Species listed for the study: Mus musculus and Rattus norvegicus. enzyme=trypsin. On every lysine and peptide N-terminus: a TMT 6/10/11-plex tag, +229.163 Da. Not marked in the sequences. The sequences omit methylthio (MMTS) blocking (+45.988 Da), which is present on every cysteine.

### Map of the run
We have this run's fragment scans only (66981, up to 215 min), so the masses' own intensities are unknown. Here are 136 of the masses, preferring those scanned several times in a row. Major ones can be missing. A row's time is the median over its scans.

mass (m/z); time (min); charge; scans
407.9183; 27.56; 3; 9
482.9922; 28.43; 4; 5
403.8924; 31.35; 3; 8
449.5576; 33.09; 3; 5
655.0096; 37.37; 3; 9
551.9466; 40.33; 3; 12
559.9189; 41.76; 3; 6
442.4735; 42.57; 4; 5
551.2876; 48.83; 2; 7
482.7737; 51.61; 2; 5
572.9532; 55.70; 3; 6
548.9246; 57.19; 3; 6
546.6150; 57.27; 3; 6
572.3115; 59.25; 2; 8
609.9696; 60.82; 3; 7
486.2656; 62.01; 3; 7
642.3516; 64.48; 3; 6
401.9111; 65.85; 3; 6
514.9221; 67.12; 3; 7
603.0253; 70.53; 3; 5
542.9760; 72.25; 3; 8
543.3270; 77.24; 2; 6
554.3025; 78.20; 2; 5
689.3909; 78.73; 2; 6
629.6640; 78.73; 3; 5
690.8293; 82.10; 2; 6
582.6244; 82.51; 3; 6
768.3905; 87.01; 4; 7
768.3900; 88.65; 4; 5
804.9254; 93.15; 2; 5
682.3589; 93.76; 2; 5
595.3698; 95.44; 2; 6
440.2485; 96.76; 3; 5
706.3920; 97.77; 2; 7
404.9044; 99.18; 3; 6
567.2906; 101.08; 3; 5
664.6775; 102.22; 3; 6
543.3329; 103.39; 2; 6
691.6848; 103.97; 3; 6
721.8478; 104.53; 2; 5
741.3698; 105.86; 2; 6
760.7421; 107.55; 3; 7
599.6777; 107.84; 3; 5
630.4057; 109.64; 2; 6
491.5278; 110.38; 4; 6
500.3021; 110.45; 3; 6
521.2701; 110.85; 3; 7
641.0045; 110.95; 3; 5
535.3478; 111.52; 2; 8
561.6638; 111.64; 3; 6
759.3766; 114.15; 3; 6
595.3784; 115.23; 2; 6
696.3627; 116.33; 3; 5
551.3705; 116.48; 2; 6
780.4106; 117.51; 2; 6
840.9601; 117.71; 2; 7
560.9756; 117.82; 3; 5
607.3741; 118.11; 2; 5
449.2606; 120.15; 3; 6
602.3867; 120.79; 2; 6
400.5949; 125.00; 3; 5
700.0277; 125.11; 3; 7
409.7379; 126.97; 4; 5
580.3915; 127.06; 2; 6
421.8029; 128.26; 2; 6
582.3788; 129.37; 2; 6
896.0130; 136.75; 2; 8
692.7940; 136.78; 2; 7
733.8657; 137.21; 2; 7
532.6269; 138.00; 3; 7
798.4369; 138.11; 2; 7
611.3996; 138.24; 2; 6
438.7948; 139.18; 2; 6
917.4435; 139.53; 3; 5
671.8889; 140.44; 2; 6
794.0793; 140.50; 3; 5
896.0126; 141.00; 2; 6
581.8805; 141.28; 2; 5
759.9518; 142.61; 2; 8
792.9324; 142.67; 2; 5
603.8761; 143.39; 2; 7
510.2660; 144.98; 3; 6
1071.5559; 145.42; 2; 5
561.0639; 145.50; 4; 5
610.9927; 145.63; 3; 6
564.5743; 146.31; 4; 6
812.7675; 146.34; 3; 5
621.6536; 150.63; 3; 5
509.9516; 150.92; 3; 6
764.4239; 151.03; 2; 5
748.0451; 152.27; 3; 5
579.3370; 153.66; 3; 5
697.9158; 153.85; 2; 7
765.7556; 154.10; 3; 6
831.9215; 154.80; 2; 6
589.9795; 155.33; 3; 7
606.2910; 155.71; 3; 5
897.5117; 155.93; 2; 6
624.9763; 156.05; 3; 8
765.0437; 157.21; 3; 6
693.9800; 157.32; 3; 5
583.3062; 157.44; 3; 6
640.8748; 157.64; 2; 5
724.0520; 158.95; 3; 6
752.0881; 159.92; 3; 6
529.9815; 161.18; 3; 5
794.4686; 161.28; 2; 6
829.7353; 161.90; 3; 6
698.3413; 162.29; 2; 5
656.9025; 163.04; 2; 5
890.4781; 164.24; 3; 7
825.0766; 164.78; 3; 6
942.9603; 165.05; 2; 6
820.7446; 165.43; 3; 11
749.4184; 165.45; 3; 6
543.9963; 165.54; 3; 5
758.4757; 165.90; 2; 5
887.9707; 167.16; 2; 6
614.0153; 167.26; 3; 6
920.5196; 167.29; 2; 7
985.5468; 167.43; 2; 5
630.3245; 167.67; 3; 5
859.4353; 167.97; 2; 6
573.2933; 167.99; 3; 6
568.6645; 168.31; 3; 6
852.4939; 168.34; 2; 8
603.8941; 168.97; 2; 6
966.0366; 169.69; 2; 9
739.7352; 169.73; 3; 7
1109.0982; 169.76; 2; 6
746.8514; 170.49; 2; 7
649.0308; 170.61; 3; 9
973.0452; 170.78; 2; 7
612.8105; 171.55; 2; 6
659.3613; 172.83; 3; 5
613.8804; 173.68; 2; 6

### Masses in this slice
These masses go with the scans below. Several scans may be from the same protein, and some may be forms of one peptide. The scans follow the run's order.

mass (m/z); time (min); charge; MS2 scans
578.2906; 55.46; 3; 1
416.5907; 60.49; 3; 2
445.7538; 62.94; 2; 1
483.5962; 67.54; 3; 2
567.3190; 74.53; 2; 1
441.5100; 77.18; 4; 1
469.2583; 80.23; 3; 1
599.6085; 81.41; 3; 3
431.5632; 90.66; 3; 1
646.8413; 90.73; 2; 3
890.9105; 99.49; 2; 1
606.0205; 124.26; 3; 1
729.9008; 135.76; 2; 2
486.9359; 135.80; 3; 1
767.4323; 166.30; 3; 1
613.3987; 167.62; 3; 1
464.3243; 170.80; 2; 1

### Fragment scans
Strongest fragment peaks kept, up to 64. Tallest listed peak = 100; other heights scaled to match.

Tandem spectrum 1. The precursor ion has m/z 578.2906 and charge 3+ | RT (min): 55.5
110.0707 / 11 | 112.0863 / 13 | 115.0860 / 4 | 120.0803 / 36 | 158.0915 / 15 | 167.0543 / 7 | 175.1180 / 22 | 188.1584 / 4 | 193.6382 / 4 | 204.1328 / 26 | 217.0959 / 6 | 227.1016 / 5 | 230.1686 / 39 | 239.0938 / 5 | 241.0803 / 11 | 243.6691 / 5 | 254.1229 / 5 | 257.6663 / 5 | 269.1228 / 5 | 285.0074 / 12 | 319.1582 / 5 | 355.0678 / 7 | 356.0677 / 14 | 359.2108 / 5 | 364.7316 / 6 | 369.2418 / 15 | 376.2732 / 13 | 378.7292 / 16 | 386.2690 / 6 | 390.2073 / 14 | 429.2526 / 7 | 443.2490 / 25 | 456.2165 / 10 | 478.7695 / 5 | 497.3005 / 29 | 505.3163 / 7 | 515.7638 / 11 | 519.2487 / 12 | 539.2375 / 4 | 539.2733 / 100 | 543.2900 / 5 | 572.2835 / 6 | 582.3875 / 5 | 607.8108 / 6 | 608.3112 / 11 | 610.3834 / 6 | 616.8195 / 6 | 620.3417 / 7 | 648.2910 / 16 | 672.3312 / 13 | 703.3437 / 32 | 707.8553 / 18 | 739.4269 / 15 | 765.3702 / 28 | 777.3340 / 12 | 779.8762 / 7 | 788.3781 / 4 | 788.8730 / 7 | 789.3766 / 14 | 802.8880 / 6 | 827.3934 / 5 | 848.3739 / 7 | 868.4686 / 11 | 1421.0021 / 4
Marked peaks:
imm(R-NH3)	112.0863
y1-NH3	158.0915
y1	175.1180
b1 2+	193.6382
whole tag	230.1686
b2 2+	257.6663
b4 2+	378.7292
b1	386.2690
y3	390.2073
b5 2+	443.2490
b6 2+	478.7695
b2-NH3	497.3005
y4	519.2487
b7 2+	543.2900
p-H2O 3+	572.2835
b8 2+	607.8108
b3-NH3	610.3834
y5	648.2910
b9 2+	672.3312
b4-NH3	739.4269
y6	777.3340
b11 2+	779.8762
y7	848.3739
b5-NH3	868.4686
Top candidate: RQLEEAEEESQR (prob. 99%)
From: Myosin-11 (Fragments) (Myh11, Q63862, Rattus norvegicus)

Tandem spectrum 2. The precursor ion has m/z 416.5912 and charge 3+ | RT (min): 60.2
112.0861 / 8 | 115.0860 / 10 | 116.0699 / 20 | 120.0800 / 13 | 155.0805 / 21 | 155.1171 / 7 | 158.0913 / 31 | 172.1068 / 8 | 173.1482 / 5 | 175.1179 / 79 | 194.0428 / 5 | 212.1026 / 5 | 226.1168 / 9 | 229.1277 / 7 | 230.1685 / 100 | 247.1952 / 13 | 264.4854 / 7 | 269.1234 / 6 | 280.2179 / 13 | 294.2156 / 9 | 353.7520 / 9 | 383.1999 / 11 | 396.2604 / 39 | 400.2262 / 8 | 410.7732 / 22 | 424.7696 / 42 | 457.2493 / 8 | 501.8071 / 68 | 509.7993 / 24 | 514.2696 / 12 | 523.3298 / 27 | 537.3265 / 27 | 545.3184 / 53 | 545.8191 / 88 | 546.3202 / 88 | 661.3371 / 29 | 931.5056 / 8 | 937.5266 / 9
Marked peaks:
imm(R-NH3)	112.0861
imm(F)	120.0800
internal GP	155.0805
y1-NH3	158.0913
y1	175.1179
internal GGP	212.1026
internal PGA	226.1168
y5 2+	229.1277
whole tag	230.1685
internal GGPG	269.1234
b1 2+	294.2156
y4-NH3	383.1999
b3 2+	396.2604
y4	400.2262
b4 2+	424.7696
y5	457.2493
b6 2+	501.8071
y6	514.2696
b7 2+	537.3265
y7	661.3371
Top candidate: KFGGPGAR (prob. 99%)
From: Small ribosomal subunit protein uS9 (Rps16, P62250, Rattus norvegicus)

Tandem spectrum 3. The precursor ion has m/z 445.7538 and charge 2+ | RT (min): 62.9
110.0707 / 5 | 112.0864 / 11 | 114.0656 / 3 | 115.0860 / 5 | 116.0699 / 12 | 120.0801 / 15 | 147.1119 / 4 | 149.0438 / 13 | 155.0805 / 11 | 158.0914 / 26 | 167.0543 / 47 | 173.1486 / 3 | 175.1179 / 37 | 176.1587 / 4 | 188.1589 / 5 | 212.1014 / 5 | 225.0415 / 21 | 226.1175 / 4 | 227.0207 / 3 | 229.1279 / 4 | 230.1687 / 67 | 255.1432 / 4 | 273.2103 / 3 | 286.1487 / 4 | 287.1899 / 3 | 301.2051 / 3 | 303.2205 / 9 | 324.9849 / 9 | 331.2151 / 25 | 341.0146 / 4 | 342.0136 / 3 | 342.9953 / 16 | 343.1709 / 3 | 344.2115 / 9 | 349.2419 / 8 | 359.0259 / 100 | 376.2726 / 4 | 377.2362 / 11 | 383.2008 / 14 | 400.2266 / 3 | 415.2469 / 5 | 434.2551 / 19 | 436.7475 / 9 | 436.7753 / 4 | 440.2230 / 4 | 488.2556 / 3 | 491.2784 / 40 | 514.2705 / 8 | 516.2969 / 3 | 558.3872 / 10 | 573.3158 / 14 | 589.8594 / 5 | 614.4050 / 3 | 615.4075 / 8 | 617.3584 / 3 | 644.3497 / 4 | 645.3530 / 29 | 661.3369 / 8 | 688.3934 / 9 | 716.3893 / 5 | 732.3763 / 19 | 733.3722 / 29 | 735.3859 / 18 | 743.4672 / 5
Compared with scan 2, this peptide measures about 357.26 Da lighter. Shared peaks include scan 2's y1, y4, y5 2+ and y6.
Marked peaks:
imm(R-NH3)	112.0864
imm(F)	120.0801
y1-NH3	158.0914
y1	175.1179
internal GGP	212.1014
internal PGA	226.1175
y5 2+	229.1279
whole tag	230.1687
y3-NH3	286.1487
a1	349.2419
b1	377.2362
y4-NH3	383.2008
y4	400.2266
b2	434.2551
p-H2O 2+	436.7475
y5-NH3	440.2230
b3	491.2784
y6	514.2705
a5	617.3584
b5	645.3530
a6	688.3934
b6	716.3893
Top candidate: FGGPGAR (prob. 90%)
From: Small ribosomal subunit protein uS9 (Rps16, P62250, Rattus norvegicus)

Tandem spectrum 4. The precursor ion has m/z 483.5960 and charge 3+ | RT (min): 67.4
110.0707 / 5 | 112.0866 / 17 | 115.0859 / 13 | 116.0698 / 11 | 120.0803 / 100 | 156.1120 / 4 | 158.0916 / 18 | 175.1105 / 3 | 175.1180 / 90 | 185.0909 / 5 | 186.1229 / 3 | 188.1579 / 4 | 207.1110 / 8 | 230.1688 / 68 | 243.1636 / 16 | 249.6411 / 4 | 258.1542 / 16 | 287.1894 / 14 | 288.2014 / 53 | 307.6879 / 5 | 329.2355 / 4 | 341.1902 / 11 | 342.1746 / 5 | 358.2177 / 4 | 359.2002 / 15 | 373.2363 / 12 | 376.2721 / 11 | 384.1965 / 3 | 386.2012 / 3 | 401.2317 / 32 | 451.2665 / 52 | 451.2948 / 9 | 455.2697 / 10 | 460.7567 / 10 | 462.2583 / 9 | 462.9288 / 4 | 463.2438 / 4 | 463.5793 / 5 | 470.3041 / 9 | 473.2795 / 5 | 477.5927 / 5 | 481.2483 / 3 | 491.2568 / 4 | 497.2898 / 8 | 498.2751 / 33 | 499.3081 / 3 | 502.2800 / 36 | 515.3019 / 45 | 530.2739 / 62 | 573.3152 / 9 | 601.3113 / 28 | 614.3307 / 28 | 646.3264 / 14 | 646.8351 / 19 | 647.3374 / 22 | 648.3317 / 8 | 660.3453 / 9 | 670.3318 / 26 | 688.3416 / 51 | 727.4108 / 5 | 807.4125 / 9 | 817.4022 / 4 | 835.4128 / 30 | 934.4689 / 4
Marked peaks:
imm(R-NH3)	112.0866
imm(F)	120.0803
y1-NH3	158.0916
y1	175.1180
internal PS	185.0909
whole tag	230.1688
y4-NH3 2+	249.6411
y4 2+	258.1542
b1	287.1894
y5 2+	307.6879
internal PSR	341.1902
a2	373.2363
b2	401.2317
p-H2O 3+	477.5927
y4-H2O	497.2898
y4-NH3	498.2751
a3	502.2800
y4	515.3019
b3	530.2739
a4	573.3152
b4	601.3113
a5	660.3453
b5-H2O	670.3318
b5	688.3416
a6	807.4125
b6-H2O	817.4022
b6	835.4128
b7	934.4689
Top candidate: GNEASFVPSRR (prob. 99%)
From: Myosin-11 (Fragments) (Myh11, Q63862, Rattus norvegicus)

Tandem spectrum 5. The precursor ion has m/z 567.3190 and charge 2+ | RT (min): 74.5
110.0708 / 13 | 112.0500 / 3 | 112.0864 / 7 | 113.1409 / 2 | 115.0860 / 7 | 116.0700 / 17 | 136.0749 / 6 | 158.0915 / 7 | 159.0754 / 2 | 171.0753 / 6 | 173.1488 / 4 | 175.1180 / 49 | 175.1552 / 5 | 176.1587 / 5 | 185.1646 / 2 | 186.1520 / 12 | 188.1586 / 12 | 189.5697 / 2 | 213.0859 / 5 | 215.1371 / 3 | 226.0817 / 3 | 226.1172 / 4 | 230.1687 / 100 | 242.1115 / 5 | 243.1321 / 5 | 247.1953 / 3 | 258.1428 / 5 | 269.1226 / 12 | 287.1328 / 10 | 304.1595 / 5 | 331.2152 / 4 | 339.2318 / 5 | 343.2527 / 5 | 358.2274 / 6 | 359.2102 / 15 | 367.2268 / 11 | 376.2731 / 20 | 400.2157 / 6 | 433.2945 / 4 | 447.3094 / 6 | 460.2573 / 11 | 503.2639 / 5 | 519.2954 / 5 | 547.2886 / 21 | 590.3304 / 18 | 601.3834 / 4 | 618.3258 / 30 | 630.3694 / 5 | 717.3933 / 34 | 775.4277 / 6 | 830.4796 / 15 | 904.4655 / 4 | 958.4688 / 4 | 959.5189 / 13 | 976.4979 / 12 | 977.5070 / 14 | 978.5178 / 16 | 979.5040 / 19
Marked peaks:
imm(R-NH3)	112.0864
y1-NH3	158.0915
y1	175.1180
whole tag	230.1687
internal SAV	258.1428
y2-NH3	287.1328
y2	304.1595
a1	331.2152
b1	359.2102
y3-NH3	400.2157
b2	460.2573
a3	519.2954
b3	547.2886
a4	590.3304
b4	618.3258
b5	717.3933
y7	775.4277
b6	830.4796
b7	959.5189
Top candidate: ETSAVLER (prob. 99%)
From: Phosphatase and actin regulator 2 (Phactr2, P62025, Rattus norvegicus) (or a close relative)

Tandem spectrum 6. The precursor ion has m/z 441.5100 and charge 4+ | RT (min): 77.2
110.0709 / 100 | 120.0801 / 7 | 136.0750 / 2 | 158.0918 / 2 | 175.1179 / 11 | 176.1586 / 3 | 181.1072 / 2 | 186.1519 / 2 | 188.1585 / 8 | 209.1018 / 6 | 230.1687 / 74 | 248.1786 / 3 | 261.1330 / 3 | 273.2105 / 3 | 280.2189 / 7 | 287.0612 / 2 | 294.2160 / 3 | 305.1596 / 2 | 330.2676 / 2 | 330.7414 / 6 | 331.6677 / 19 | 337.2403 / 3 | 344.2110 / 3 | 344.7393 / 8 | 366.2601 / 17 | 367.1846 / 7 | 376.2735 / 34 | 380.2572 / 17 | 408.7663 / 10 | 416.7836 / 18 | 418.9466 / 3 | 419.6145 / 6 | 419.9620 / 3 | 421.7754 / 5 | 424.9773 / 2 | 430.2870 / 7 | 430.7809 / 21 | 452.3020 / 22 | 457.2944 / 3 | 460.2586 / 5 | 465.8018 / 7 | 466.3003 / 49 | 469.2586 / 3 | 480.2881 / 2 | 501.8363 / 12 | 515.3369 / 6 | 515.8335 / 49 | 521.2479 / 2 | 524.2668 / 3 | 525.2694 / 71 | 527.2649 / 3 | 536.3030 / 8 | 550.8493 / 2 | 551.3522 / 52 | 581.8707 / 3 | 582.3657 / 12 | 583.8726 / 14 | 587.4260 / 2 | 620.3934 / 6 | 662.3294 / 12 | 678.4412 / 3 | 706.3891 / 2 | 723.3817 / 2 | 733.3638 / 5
Marked peaks:
imm(H)	110.0709
internal AH-CO	181.1072
internal AH	209.1018
whole tag	230.1687
internal HC	287.0612
b1 2+	294.2160
y3 2+	331.6677
b2 2+	344.7393
y4 2+	367.1846
y1	376.2735
b3 2+	380.2572
b4-H2O 2+	421.7754
b4 2+	430.7809
b5-H2O 2+	457.2944
b5 2+	466.3003
b6 2+	515.8335
y2	525.2694
b7 2+	551.3522
b1	587.4260
y3	662.3294
y4	733.3638
Top candidate: KTATAVAHCK (prob. 99%)
From: Small ribosomal subunit protein uS9 (Rps16, P62250, Rattus norvegicus)

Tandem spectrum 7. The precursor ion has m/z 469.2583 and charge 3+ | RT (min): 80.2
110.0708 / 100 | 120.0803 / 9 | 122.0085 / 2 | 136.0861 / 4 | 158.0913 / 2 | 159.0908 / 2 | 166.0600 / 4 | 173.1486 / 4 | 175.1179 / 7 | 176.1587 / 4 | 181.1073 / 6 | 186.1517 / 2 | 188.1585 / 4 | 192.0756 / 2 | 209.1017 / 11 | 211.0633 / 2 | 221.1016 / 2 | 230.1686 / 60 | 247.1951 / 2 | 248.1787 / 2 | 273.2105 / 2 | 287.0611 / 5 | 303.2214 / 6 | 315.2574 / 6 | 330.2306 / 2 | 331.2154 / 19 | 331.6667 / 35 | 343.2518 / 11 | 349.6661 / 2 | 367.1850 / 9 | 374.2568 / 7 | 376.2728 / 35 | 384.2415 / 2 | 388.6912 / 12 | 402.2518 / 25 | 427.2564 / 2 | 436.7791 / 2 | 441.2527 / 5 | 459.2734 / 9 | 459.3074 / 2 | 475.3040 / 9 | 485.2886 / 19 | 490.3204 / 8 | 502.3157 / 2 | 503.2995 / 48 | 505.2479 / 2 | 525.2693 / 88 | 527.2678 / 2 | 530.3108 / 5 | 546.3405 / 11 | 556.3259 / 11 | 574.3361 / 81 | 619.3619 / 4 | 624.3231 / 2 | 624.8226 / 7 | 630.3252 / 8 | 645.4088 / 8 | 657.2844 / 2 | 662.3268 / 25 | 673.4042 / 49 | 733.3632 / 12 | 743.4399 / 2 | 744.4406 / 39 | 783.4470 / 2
Against scan 6, this peptide measures about 357.26 Da lighter. Shared peaks include scan 6's y1, y2, y3, y3 2+, y4 and y4 2+.
Marked peaks:
imm(H)	110.0708
internal AH-CO	181.1073
internal AH	209.1017
whole tag	230.1686
internal HC	287.0611
a1	303.2214
b1	331.2154
y3 2+	331.6667
y4 2+	367.1850
a2	374.2568
y1	376.2728
b2-H2O	384.2415
b2	402.2518
b7 2+	441.2527
a3	475.3040
b3-H2O	485.2886
b3	503.2995
y2	525.2693
a4	546.3405
b4-H2O	556.3259
b4	574.3361
a5	645.4088
y3	662.3268
b5	673.4042
y4	733.3632
b6	744.4406
Top candidate: TATAVAHCK (prob. 99%)
From: Small ribosomal subunit protein uS9 (Rps16, P62250, Rattus norvegicus)

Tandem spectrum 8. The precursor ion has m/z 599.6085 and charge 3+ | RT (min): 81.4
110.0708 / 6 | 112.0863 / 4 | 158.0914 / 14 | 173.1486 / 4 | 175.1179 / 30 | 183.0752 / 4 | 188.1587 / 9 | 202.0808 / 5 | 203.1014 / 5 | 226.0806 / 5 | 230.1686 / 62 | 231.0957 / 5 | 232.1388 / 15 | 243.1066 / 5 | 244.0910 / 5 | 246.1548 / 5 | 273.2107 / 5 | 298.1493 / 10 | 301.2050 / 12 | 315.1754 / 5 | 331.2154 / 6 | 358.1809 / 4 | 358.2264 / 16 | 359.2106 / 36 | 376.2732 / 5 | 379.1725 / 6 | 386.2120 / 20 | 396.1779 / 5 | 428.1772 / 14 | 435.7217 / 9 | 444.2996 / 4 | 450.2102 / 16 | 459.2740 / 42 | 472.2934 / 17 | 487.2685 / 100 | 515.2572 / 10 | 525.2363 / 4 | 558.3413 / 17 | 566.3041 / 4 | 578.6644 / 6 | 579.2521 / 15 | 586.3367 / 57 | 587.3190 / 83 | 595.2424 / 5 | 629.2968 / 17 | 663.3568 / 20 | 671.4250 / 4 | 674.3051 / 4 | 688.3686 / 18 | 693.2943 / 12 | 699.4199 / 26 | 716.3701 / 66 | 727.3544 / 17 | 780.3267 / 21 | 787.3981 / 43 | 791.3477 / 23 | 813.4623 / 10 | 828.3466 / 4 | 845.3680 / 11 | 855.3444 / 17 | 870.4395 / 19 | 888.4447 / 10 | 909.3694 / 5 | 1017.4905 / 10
Marked peaks:
imm(R-NH3)	112.0863
y1-NH3	158.0914
y1	175.1179
whole tag	230.1686
y2	232.1388
y3-CH4SO	315.1754
a1	331.2154
b1	359.2106
y3	379.1725
y4-CH4SO	386.2120
a2	444.2996
y4	450.2102
b2	472.2934
y5-CH4SO	515.2572
y5	579.2521
b3	587.3190
y6-CH4SO	629.2968
y6	693.2943
y7	780.3267
b5	787.3981
y8-CH4SO	845.3680
b6-H2O	870.4395
b6	888.4447
y8	909.3694
b7	1017.4905
Top candidate: ELDEATESNEAM(ox)GR (prob. 99%)
From: Myosin-11 (Fragments) (Myh11, Q63862, Rattus norvegicus)

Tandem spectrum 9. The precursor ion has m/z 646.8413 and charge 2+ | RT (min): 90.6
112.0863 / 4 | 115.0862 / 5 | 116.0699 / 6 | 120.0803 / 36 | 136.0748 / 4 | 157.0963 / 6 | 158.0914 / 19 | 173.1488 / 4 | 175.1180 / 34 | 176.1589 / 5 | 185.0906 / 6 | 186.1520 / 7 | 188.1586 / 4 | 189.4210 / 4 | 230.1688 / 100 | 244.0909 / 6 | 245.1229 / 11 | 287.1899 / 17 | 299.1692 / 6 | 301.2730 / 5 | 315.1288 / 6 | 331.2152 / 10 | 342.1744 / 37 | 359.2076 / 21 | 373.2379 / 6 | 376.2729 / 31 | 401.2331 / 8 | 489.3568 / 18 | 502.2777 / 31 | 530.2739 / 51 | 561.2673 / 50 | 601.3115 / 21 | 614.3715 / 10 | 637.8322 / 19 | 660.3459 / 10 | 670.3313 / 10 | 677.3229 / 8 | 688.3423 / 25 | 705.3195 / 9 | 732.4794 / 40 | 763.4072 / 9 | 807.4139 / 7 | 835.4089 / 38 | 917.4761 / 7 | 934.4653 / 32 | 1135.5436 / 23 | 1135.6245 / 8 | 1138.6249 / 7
Against scan 4, the neutral mass is about 156.10 Da lighter. Shared peaks include that scan's b1, b2, b3, b4, b5, b6 and y1.
Marked peaks:
imm(R-NH3)	112.0863
imm(F)	120.0803
internal PS-CO	157.0963
y1-NH3	158.0914
y1	175.1180
internal PS	185.0906
whole tag	230.1688
internal NE	244.0909
y2-NH3	245.1229
b1	287.1899
internal NEA	315.1288
y3-NH3	342.1744
a2	373.2379
b2	401.2331
a3	502.2777
b3	530.2739
b4	601.3115
p-H2O 2+	637.8322
a5	660.3459
b5-H2O	670.3313
b5	688.3423
y7	763.4072
a6	807.4139
b6	835.4089
Top candidate: GNEASFVPSR (prob. 99%)
From: Myosin-11 (Fragments) (Myh11, Q63862, Rattus norvegicus)

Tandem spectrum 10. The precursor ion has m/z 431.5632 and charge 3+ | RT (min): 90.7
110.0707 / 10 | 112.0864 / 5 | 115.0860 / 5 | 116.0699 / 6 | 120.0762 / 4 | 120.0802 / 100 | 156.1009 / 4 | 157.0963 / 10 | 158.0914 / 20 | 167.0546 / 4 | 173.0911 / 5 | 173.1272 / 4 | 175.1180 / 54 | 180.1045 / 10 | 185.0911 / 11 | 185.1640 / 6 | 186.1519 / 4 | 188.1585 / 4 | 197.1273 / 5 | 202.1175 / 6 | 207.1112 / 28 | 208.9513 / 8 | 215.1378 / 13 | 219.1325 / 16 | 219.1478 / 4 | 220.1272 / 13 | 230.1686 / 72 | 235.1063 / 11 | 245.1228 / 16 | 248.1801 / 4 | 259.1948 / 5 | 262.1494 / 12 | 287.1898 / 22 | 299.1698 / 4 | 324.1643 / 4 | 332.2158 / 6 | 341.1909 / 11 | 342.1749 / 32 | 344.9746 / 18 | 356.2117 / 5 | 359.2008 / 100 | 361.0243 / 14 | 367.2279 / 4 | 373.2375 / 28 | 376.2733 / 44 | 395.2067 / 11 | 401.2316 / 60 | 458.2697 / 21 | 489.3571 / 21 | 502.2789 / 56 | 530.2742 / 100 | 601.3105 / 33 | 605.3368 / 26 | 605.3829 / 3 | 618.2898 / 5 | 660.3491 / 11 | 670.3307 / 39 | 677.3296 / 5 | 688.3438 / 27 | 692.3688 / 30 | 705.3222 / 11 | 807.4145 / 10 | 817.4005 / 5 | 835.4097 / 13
Same neutral mass as scan 9, at another charge and at about the same time. Shared peaks include scan 9's b1, b2, b3, b4, b5, b6 and y1.
Marked peaks:
imm(R-NH3)	112.0864
imm(F)	120.0802
internal PS-CO	157.0963
y1-NH3	158.0914
y1	175.1180
y3 2+	180.1045
internal PS	185.0911
internal VP	197.1273
internal SF-CO	207.1112
whole tag	230.1686
internal SF	235.1063
y2-NH3	245.1228
a1	259.1948
y2	262.1494
b1	287.1898
y3-H2O	341.1909
y3-NH3	342.1749
y3	359.2008
a2	373.2375
b2	401.2316
y4	458.2697
a3	502.2789
b3	530.2742
b4	601.3105
y5	605.3368
a5	660.3491
b5-H2O	670.3307
b5	688.3438
y6	692.3688
a6	807.4145
b6-H2O	817.4005
b6	835.4097
Top candidate: GNEASFVPSR (prob. 99%)
From: Myosin-11 (Fragments) (Myh11, Q63862, Rattus norvegicus)

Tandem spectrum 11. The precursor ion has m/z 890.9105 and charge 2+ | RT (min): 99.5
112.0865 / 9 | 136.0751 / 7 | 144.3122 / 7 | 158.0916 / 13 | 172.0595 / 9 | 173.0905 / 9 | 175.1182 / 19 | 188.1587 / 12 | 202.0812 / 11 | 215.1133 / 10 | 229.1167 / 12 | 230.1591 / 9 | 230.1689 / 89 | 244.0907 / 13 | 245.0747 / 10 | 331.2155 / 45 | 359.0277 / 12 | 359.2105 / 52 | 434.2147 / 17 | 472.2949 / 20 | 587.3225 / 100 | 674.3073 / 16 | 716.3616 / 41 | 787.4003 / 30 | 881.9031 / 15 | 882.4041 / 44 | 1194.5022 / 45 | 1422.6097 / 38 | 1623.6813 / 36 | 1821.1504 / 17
Compared with scan 8, the neutral mass is about 16.00 Da lighter. Shared peaks include scan 8's b1, b2, b3, b5 and y1. Shifted by that mass: that scan's y4 to 434.2147.
Marked peaks:
imm(R-NH3)	112.0865
y1-NH3	158.0916
internal AT	173.0905
y1	175.1182
internal SN	202.0812
y2-NH3	215.1133
internal LD	229.1167
whole tag	230.1689
internal NE	244.0907
internal DE	245.0747
a1	331.2155
b1	359.2105
y4	434.2147
b2	472.2949
b3	587.3225
b4	716.3616
b5	787.4003
p-H2O 2+	881.9031
p-NH3 2+	882.4041
y11	1194.5022
y13	1422.6097
Top candidate: ELDEATESNEAMGR (prob. 99%)
From: Myosin-11 (Fragments) (Myh11, Q63862, Rattus norvegicus)

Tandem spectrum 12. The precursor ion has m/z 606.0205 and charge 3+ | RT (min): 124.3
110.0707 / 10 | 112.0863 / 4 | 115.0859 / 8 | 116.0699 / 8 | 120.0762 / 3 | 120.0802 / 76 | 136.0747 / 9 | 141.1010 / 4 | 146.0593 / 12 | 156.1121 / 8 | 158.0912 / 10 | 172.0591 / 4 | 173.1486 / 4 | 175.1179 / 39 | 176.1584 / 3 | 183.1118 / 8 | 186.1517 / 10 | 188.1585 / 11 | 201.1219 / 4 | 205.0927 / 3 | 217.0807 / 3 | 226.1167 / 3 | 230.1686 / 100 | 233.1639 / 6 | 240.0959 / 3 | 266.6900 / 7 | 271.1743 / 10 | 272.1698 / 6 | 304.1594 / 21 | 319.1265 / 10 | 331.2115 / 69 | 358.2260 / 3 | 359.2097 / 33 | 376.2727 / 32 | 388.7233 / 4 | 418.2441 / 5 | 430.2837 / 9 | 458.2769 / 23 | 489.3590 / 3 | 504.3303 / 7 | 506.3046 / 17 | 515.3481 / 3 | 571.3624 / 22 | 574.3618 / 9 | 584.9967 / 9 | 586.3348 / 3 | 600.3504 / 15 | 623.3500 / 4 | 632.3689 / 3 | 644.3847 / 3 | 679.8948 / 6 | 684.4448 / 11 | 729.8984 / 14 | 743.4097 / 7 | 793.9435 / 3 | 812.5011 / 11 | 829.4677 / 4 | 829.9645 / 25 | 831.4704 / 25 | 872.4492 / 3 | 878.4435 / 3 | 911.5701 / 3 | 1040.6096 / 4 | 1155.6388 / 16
Marked peaks:
imm(R-NH3)	112.0863
whole tag	230.1686
y2 2+	266.6900
y3 2+	331.2115
b1	359.2097
y1	376.2727
y4 2+	388.7233
a2	430.2837
b2	458.2769
y2-NH3	515.3481
b3	571.3624
p-NH3 3+	600.3504
y8 2+	623.3500
y3-NH3	644.3847
y9 2+	679.8948
b4	684.4448
b5	812.5011
b6	911.5701
b7	1040.6096
b8	1155.6388
Top candidate: EVLLQVEDERK (prob. 99%)
From: Myosin-11 (Fragments) (Myh11, Q63862, Rattus norvegicus)

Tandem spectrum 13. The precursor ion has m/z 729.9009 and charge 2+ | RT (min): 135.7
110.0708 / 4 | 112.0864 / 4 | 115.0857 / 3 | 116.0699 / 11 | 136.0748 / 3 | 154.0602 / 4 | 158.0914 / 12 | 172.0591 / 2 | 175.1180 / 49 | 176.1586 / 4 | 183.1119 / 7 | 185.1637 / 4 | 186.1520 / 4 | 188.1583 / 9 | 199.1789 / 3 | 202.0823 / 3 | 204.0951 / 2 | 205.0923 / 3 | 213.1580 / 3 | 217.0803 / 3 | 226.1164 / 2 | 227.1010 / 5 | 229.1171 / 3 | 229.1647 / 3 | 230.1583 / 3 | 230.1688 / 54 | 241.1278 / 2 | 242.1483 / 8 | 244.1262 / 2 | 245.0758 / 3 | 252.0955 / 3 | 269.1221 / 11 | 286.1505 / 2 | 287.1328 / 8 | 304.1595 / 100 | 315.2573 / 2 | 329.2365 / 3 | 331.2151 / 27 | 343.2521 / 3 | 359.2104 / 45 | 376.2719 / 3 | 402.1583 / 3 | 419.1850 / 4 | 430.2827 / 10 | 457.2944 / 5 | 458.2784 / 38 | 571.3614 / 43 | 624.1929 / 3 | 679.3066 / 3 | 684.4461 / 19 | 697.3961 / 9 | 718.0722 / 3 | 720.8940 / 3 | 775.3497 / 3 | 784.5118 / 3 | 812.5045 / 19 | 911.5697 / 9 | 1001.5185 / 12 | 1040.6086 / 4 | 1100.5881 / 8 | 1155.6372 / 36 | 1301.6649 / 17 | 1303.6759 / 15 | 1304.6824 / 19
Relative to scan 12, this peptide measures about 357.25 Da lighter. Recurring here: that scan's b1, b2, b3, b4, b5, b6, b7 and b8.
Marked peaks:
imm(R-NH3)	112.0864
y1-NH3	158.0914
y1	175.1180
internal VL-CO	185.1637
internal VL	213.1580
internal ED-CO	217.0803
internal VE	229.1171
whole tag	230.1688
internal LQ	242.1483
internal ED	245.0758
y2-H2O	286.1505
y2-NH3	287.1328
y2	304.1595
a1	331.2151
b1	359.2104
y3-NH3	402.1583
y3	419.1850
a2	430.2827
b2	458.2784
b3	571.3614
b4	684.4461
p-H2O 2+	720.8940
y6	775.3497
a5	784.5118
b5	812.5045
b6	911.5697
y8	1001.5185
b7	1040.6086
y9	1100.5881
b8	1155.6372
Top candidate: EVLLQVEDER (prob. 99%)
From: Myosin-11 (Fragments) (Myh11, Q63862, Rattus norvegicus)

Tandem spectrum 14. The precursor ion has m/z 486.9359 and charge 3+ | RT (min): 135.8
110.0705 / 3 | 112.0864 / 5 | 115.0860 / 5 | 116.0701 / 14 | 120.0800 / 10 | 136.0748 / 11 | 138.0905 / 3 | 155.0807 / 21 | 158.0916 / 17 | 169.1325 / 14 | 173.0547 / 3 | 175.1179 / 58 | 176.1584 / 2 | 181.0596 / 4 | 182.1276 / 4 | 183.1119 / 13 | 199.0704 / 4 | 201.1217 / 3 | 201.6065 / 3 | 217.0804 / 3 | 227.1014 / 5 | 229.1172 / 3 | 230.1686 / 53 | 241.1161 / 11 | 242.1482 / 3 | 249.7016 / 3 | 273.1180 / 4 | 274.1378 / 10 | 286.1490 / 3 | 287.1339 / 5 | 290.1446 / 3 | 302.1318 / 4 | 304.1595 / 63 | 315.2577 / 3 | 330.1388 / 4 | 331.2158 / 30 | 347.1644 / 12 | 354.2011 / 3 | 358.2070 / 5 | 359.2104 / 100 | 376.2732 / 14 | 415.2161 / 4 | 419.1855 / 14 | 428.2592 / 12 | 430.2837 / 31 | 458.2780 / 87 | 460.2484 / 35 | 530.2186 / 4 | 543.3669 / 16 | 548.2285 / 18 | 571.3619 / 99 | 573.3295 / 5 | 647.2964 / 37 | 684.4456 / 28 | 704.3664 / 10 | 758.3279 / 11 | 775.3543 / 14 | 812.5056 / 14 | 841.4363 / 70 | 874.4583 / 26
The same neutral mass as scan 13, at another charge and at about the same time. Recurring here: that scan's b2, b3, b4, b5, y1, y2, y3 and y6.
Marked peaks:
imm(R-NH3)	112.0864
y1-NH3	158.0916
y1	175.1179
internal VE-CO	201.1217
internal VE	229.1172
whole tag	230.1686
internal LQ	242.1482
y2-H2O	286.1490
y2-NH3	287.1339
y2	304.1595
a1	331.2158
b1	359.2104
y3	419.1855
a2	430.2837
b2	458.2780
y4-H2O	530.2186
a3	543.3669
y4	548.2285
b3	571.3619
y5	647.2964
b4	684.4456
y6-NH3	758.3279
y6	775.3543
b5	812.5056
Top candidate: EVLLQVEDER (prob. 99%)
From: Myosin-11 (Fragments) (Myh11, Q63862, Rattus norvegicus)

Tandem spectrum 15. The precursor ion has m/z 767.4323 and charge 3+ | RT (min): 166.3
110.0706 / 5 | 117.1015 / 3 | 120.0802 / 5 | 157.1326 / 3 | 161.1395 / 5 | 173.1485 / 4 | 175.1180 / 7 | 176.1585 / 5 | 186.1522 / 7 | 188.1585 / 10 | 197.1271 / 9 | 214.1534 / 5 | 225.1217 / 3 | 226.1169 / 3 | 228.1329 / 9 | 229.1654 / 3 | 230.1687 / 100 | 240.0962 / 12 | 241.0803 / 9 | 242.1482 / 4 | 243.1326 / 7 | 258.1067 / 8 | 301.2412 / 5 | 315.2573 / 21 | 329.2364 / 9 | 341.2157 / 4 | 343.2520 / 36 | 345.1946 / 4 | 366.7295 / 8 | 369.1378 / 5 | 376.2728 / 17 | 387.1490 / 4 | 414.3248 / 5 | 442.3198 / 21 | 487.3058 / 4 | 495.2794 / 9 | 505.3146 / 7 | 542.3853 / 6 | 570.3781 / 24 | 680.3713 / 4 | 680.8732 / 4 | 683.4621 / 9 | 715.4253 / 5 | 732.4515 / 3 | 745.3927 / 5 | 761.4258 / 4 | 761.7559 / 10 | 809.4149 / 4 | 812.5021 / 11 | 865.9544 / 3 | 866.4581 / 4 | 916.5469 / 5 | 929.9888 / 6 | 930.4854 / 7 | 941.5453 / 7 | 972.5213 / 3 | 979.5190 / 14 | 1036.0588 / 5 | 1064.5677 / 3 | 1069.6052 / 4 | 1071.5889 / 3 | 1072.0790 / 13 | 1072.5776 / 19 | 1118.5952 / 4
Marked peaks:
internal QL-CO	214.1534
internal LE-H2O	225.1217
internal VQ	228.1329
whole tag	230.1687
internal EQ-H2O	240.0962
internal QL	242.1482
internal LE	243.1326
internal EQ	258.1067
a1	315.2573
internal VQL	341.2157
b1	343.2520
y4 2+	366.7295
internal EEQ-H2O	369.1378
y1	376.2728
internal EEQ	387.1490
a2	414.3248
b2	442.3198
y2-H2O	487.3058
y6 2+	495.2794
y2	505.3146
a3	542.3853
b3	570.3781
y9 2+	680.3713
y9 2+ iso1	680.8732
b4	683.4621
y4-NH3	715.4253
y4	732.4515
p-H2O 3+	761.4258
p-NH3 3+	761.7559
y11 2+	809.4149
b5	812.5021
y12 2+	865.9544
y12 2+ iso1	866.4581
y13 2+	929.9888
y13 2+ iso1	930.4854
b6	941.5453
y6-NH3	972.5213
y14 2+	979.5190
b7	1069.6052
y7	1118.5952
Top candidate: IVQLEEQIEQEAREK (prob. 99%)
From: Myosin-11 (Fragments) (Myh11, Q63862, Rattus norvegicus)

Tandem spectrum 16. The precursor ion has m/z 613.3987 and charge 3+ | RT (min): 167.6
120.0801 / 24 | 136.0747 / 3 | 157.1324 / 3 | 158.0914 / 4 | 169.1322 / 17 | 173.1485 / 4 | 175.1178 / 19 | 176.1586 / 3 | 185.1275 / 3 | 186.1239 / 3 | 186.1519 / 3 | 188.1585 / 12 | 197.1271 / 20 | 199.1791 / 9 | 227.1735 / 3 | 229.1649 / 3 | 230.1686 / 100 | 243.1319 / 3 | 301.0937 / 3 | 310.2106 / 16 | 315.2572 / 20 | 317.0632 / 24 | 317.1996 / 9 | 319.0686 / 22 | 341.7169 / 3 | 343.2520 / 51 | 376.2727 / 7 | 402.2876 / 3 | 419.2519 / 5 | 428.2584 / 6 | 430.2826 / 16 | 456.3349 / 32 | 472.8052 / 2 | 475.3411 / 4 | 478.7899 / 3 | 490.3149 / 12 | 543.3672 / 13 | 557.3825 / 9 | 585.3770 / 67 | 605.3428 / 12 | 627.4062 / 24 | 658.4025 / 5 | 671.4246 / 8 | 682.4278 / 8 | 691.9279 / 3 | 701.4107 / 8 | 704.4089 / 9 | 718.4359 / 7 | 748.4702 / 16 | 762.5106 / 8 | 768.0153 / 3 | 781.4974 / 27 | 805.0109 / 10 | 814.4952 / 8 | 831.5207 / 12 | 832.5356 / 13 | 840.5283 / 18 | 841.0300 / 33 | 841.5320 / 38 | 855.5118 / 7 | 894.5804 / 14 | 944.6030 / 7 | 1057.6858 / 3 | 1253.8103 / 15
Marked peaks:
y1-NH3	158.0914
internal PV-CO	169.1322
y1	175.1178
internal PV	197.1271
internal LL-CO	199.1791
internal LL	227.1735
whole tag	230.1686
internal LE	243.1319
internal PVL	310.2106
a1	315.2572
b1	343.2520
b2	456.3349
y6 2+	472.8052
a3	557.3825
b3	585.3770
y9 2+	627.4062
b4	682.4278
y10 2+	691.9279
y4-NH3	701.4107
y4	718.4359
y11 2+	748.4702
b10 2+	768.0153
b5	781.4974
y5-NH3	814.4952
y5	831.5207
b11 2+	832.5356
b6	894.5804
y6	944.6030
y7	1057.6858
y9	1253.8103
Top candidate: LLEPVLLLGKER (prob. 99%)
From: Small ribosomal subunit protein uS9 (Rps16, P62250, Rattus norvegicus)

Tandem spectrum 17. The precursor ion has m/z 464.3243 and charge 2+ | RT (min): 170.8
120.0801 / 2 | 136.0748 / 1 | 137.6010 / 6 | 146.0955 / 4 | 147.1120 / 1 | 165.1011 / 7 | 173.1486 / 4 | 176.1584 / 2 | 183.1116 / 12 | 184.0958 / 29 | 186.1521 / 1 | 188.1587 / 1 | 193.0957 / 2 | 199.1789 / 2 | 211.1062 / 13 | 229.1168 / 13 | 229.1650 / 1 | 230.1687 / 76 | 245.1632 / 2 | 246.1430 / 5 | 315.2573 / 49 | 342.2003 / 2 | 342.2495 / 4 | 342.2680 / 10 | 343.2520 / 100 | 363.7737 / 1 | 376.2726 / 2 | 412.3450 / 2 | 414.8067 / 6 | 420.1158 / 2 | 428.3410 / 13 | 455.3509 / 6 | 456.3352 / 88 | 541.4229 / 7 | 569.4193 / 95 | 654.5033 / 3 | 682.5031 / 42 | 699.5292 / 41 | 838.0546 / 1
Marked peaks: none made
Top candidate: unknown

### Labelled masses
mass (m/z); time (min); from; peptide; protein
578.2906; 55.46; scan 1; RQLEEAEEESQR; Myh11
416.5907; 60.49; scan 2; KFGGPGAR; Rps16
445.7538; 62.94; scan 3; FGGPGAR; Rps16
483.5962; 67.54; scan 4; GNEASFVPSRR; Myh11
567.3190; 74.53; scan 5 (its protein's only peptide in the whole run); ETSAVLER; Phactr2 (or a close relative) (rests on one peptide)
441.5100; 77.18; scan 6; KTATAVAHCK; Rps16
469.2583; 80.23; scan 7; TATAVAHCK; Rps16
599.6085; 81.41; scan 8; ELDEATESNEAM(ox)GR; Myh11
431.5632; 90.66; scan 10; GNEASFVPSR; Myh11
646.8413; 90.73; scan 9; GNEASFVPSR; Myh11
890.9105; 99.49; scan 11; ELDEATESNEAMGR; Myh11
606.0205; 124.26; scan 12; EVLLQVEDERK; Myh11
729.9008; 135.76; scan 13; EVLLQVEDER; Myh11
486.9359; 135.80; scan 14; EVLLQVEDER; Myh11
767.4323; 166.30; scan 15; IVQLEEQIEQEAREK; Myh11
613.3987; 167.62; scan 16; LLEPVLLLGKER; Rps16
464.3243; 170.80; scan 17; unknown; -

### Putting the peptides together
- Scans 1, 4, 8, 9, 10, 11, 12, 13, 14 and 15: 7 peptides of Myosin-11 (Fragments) (Myh11, Q63862, Rattus norvegicus). These scans cover residues 1178-1192, 1208-1218, 1239-1250, 1261-1274 and 1286-1296 of its 1327 residues.
- Scans 2, 3, 6, 7 and 16: 5 peptides of Small ribosomal subunit protein uS9 (Rps16, P62250, Rattus norvegicus). These scans cover residues 17-26, 51-62 and 131-138 of its 146 residues.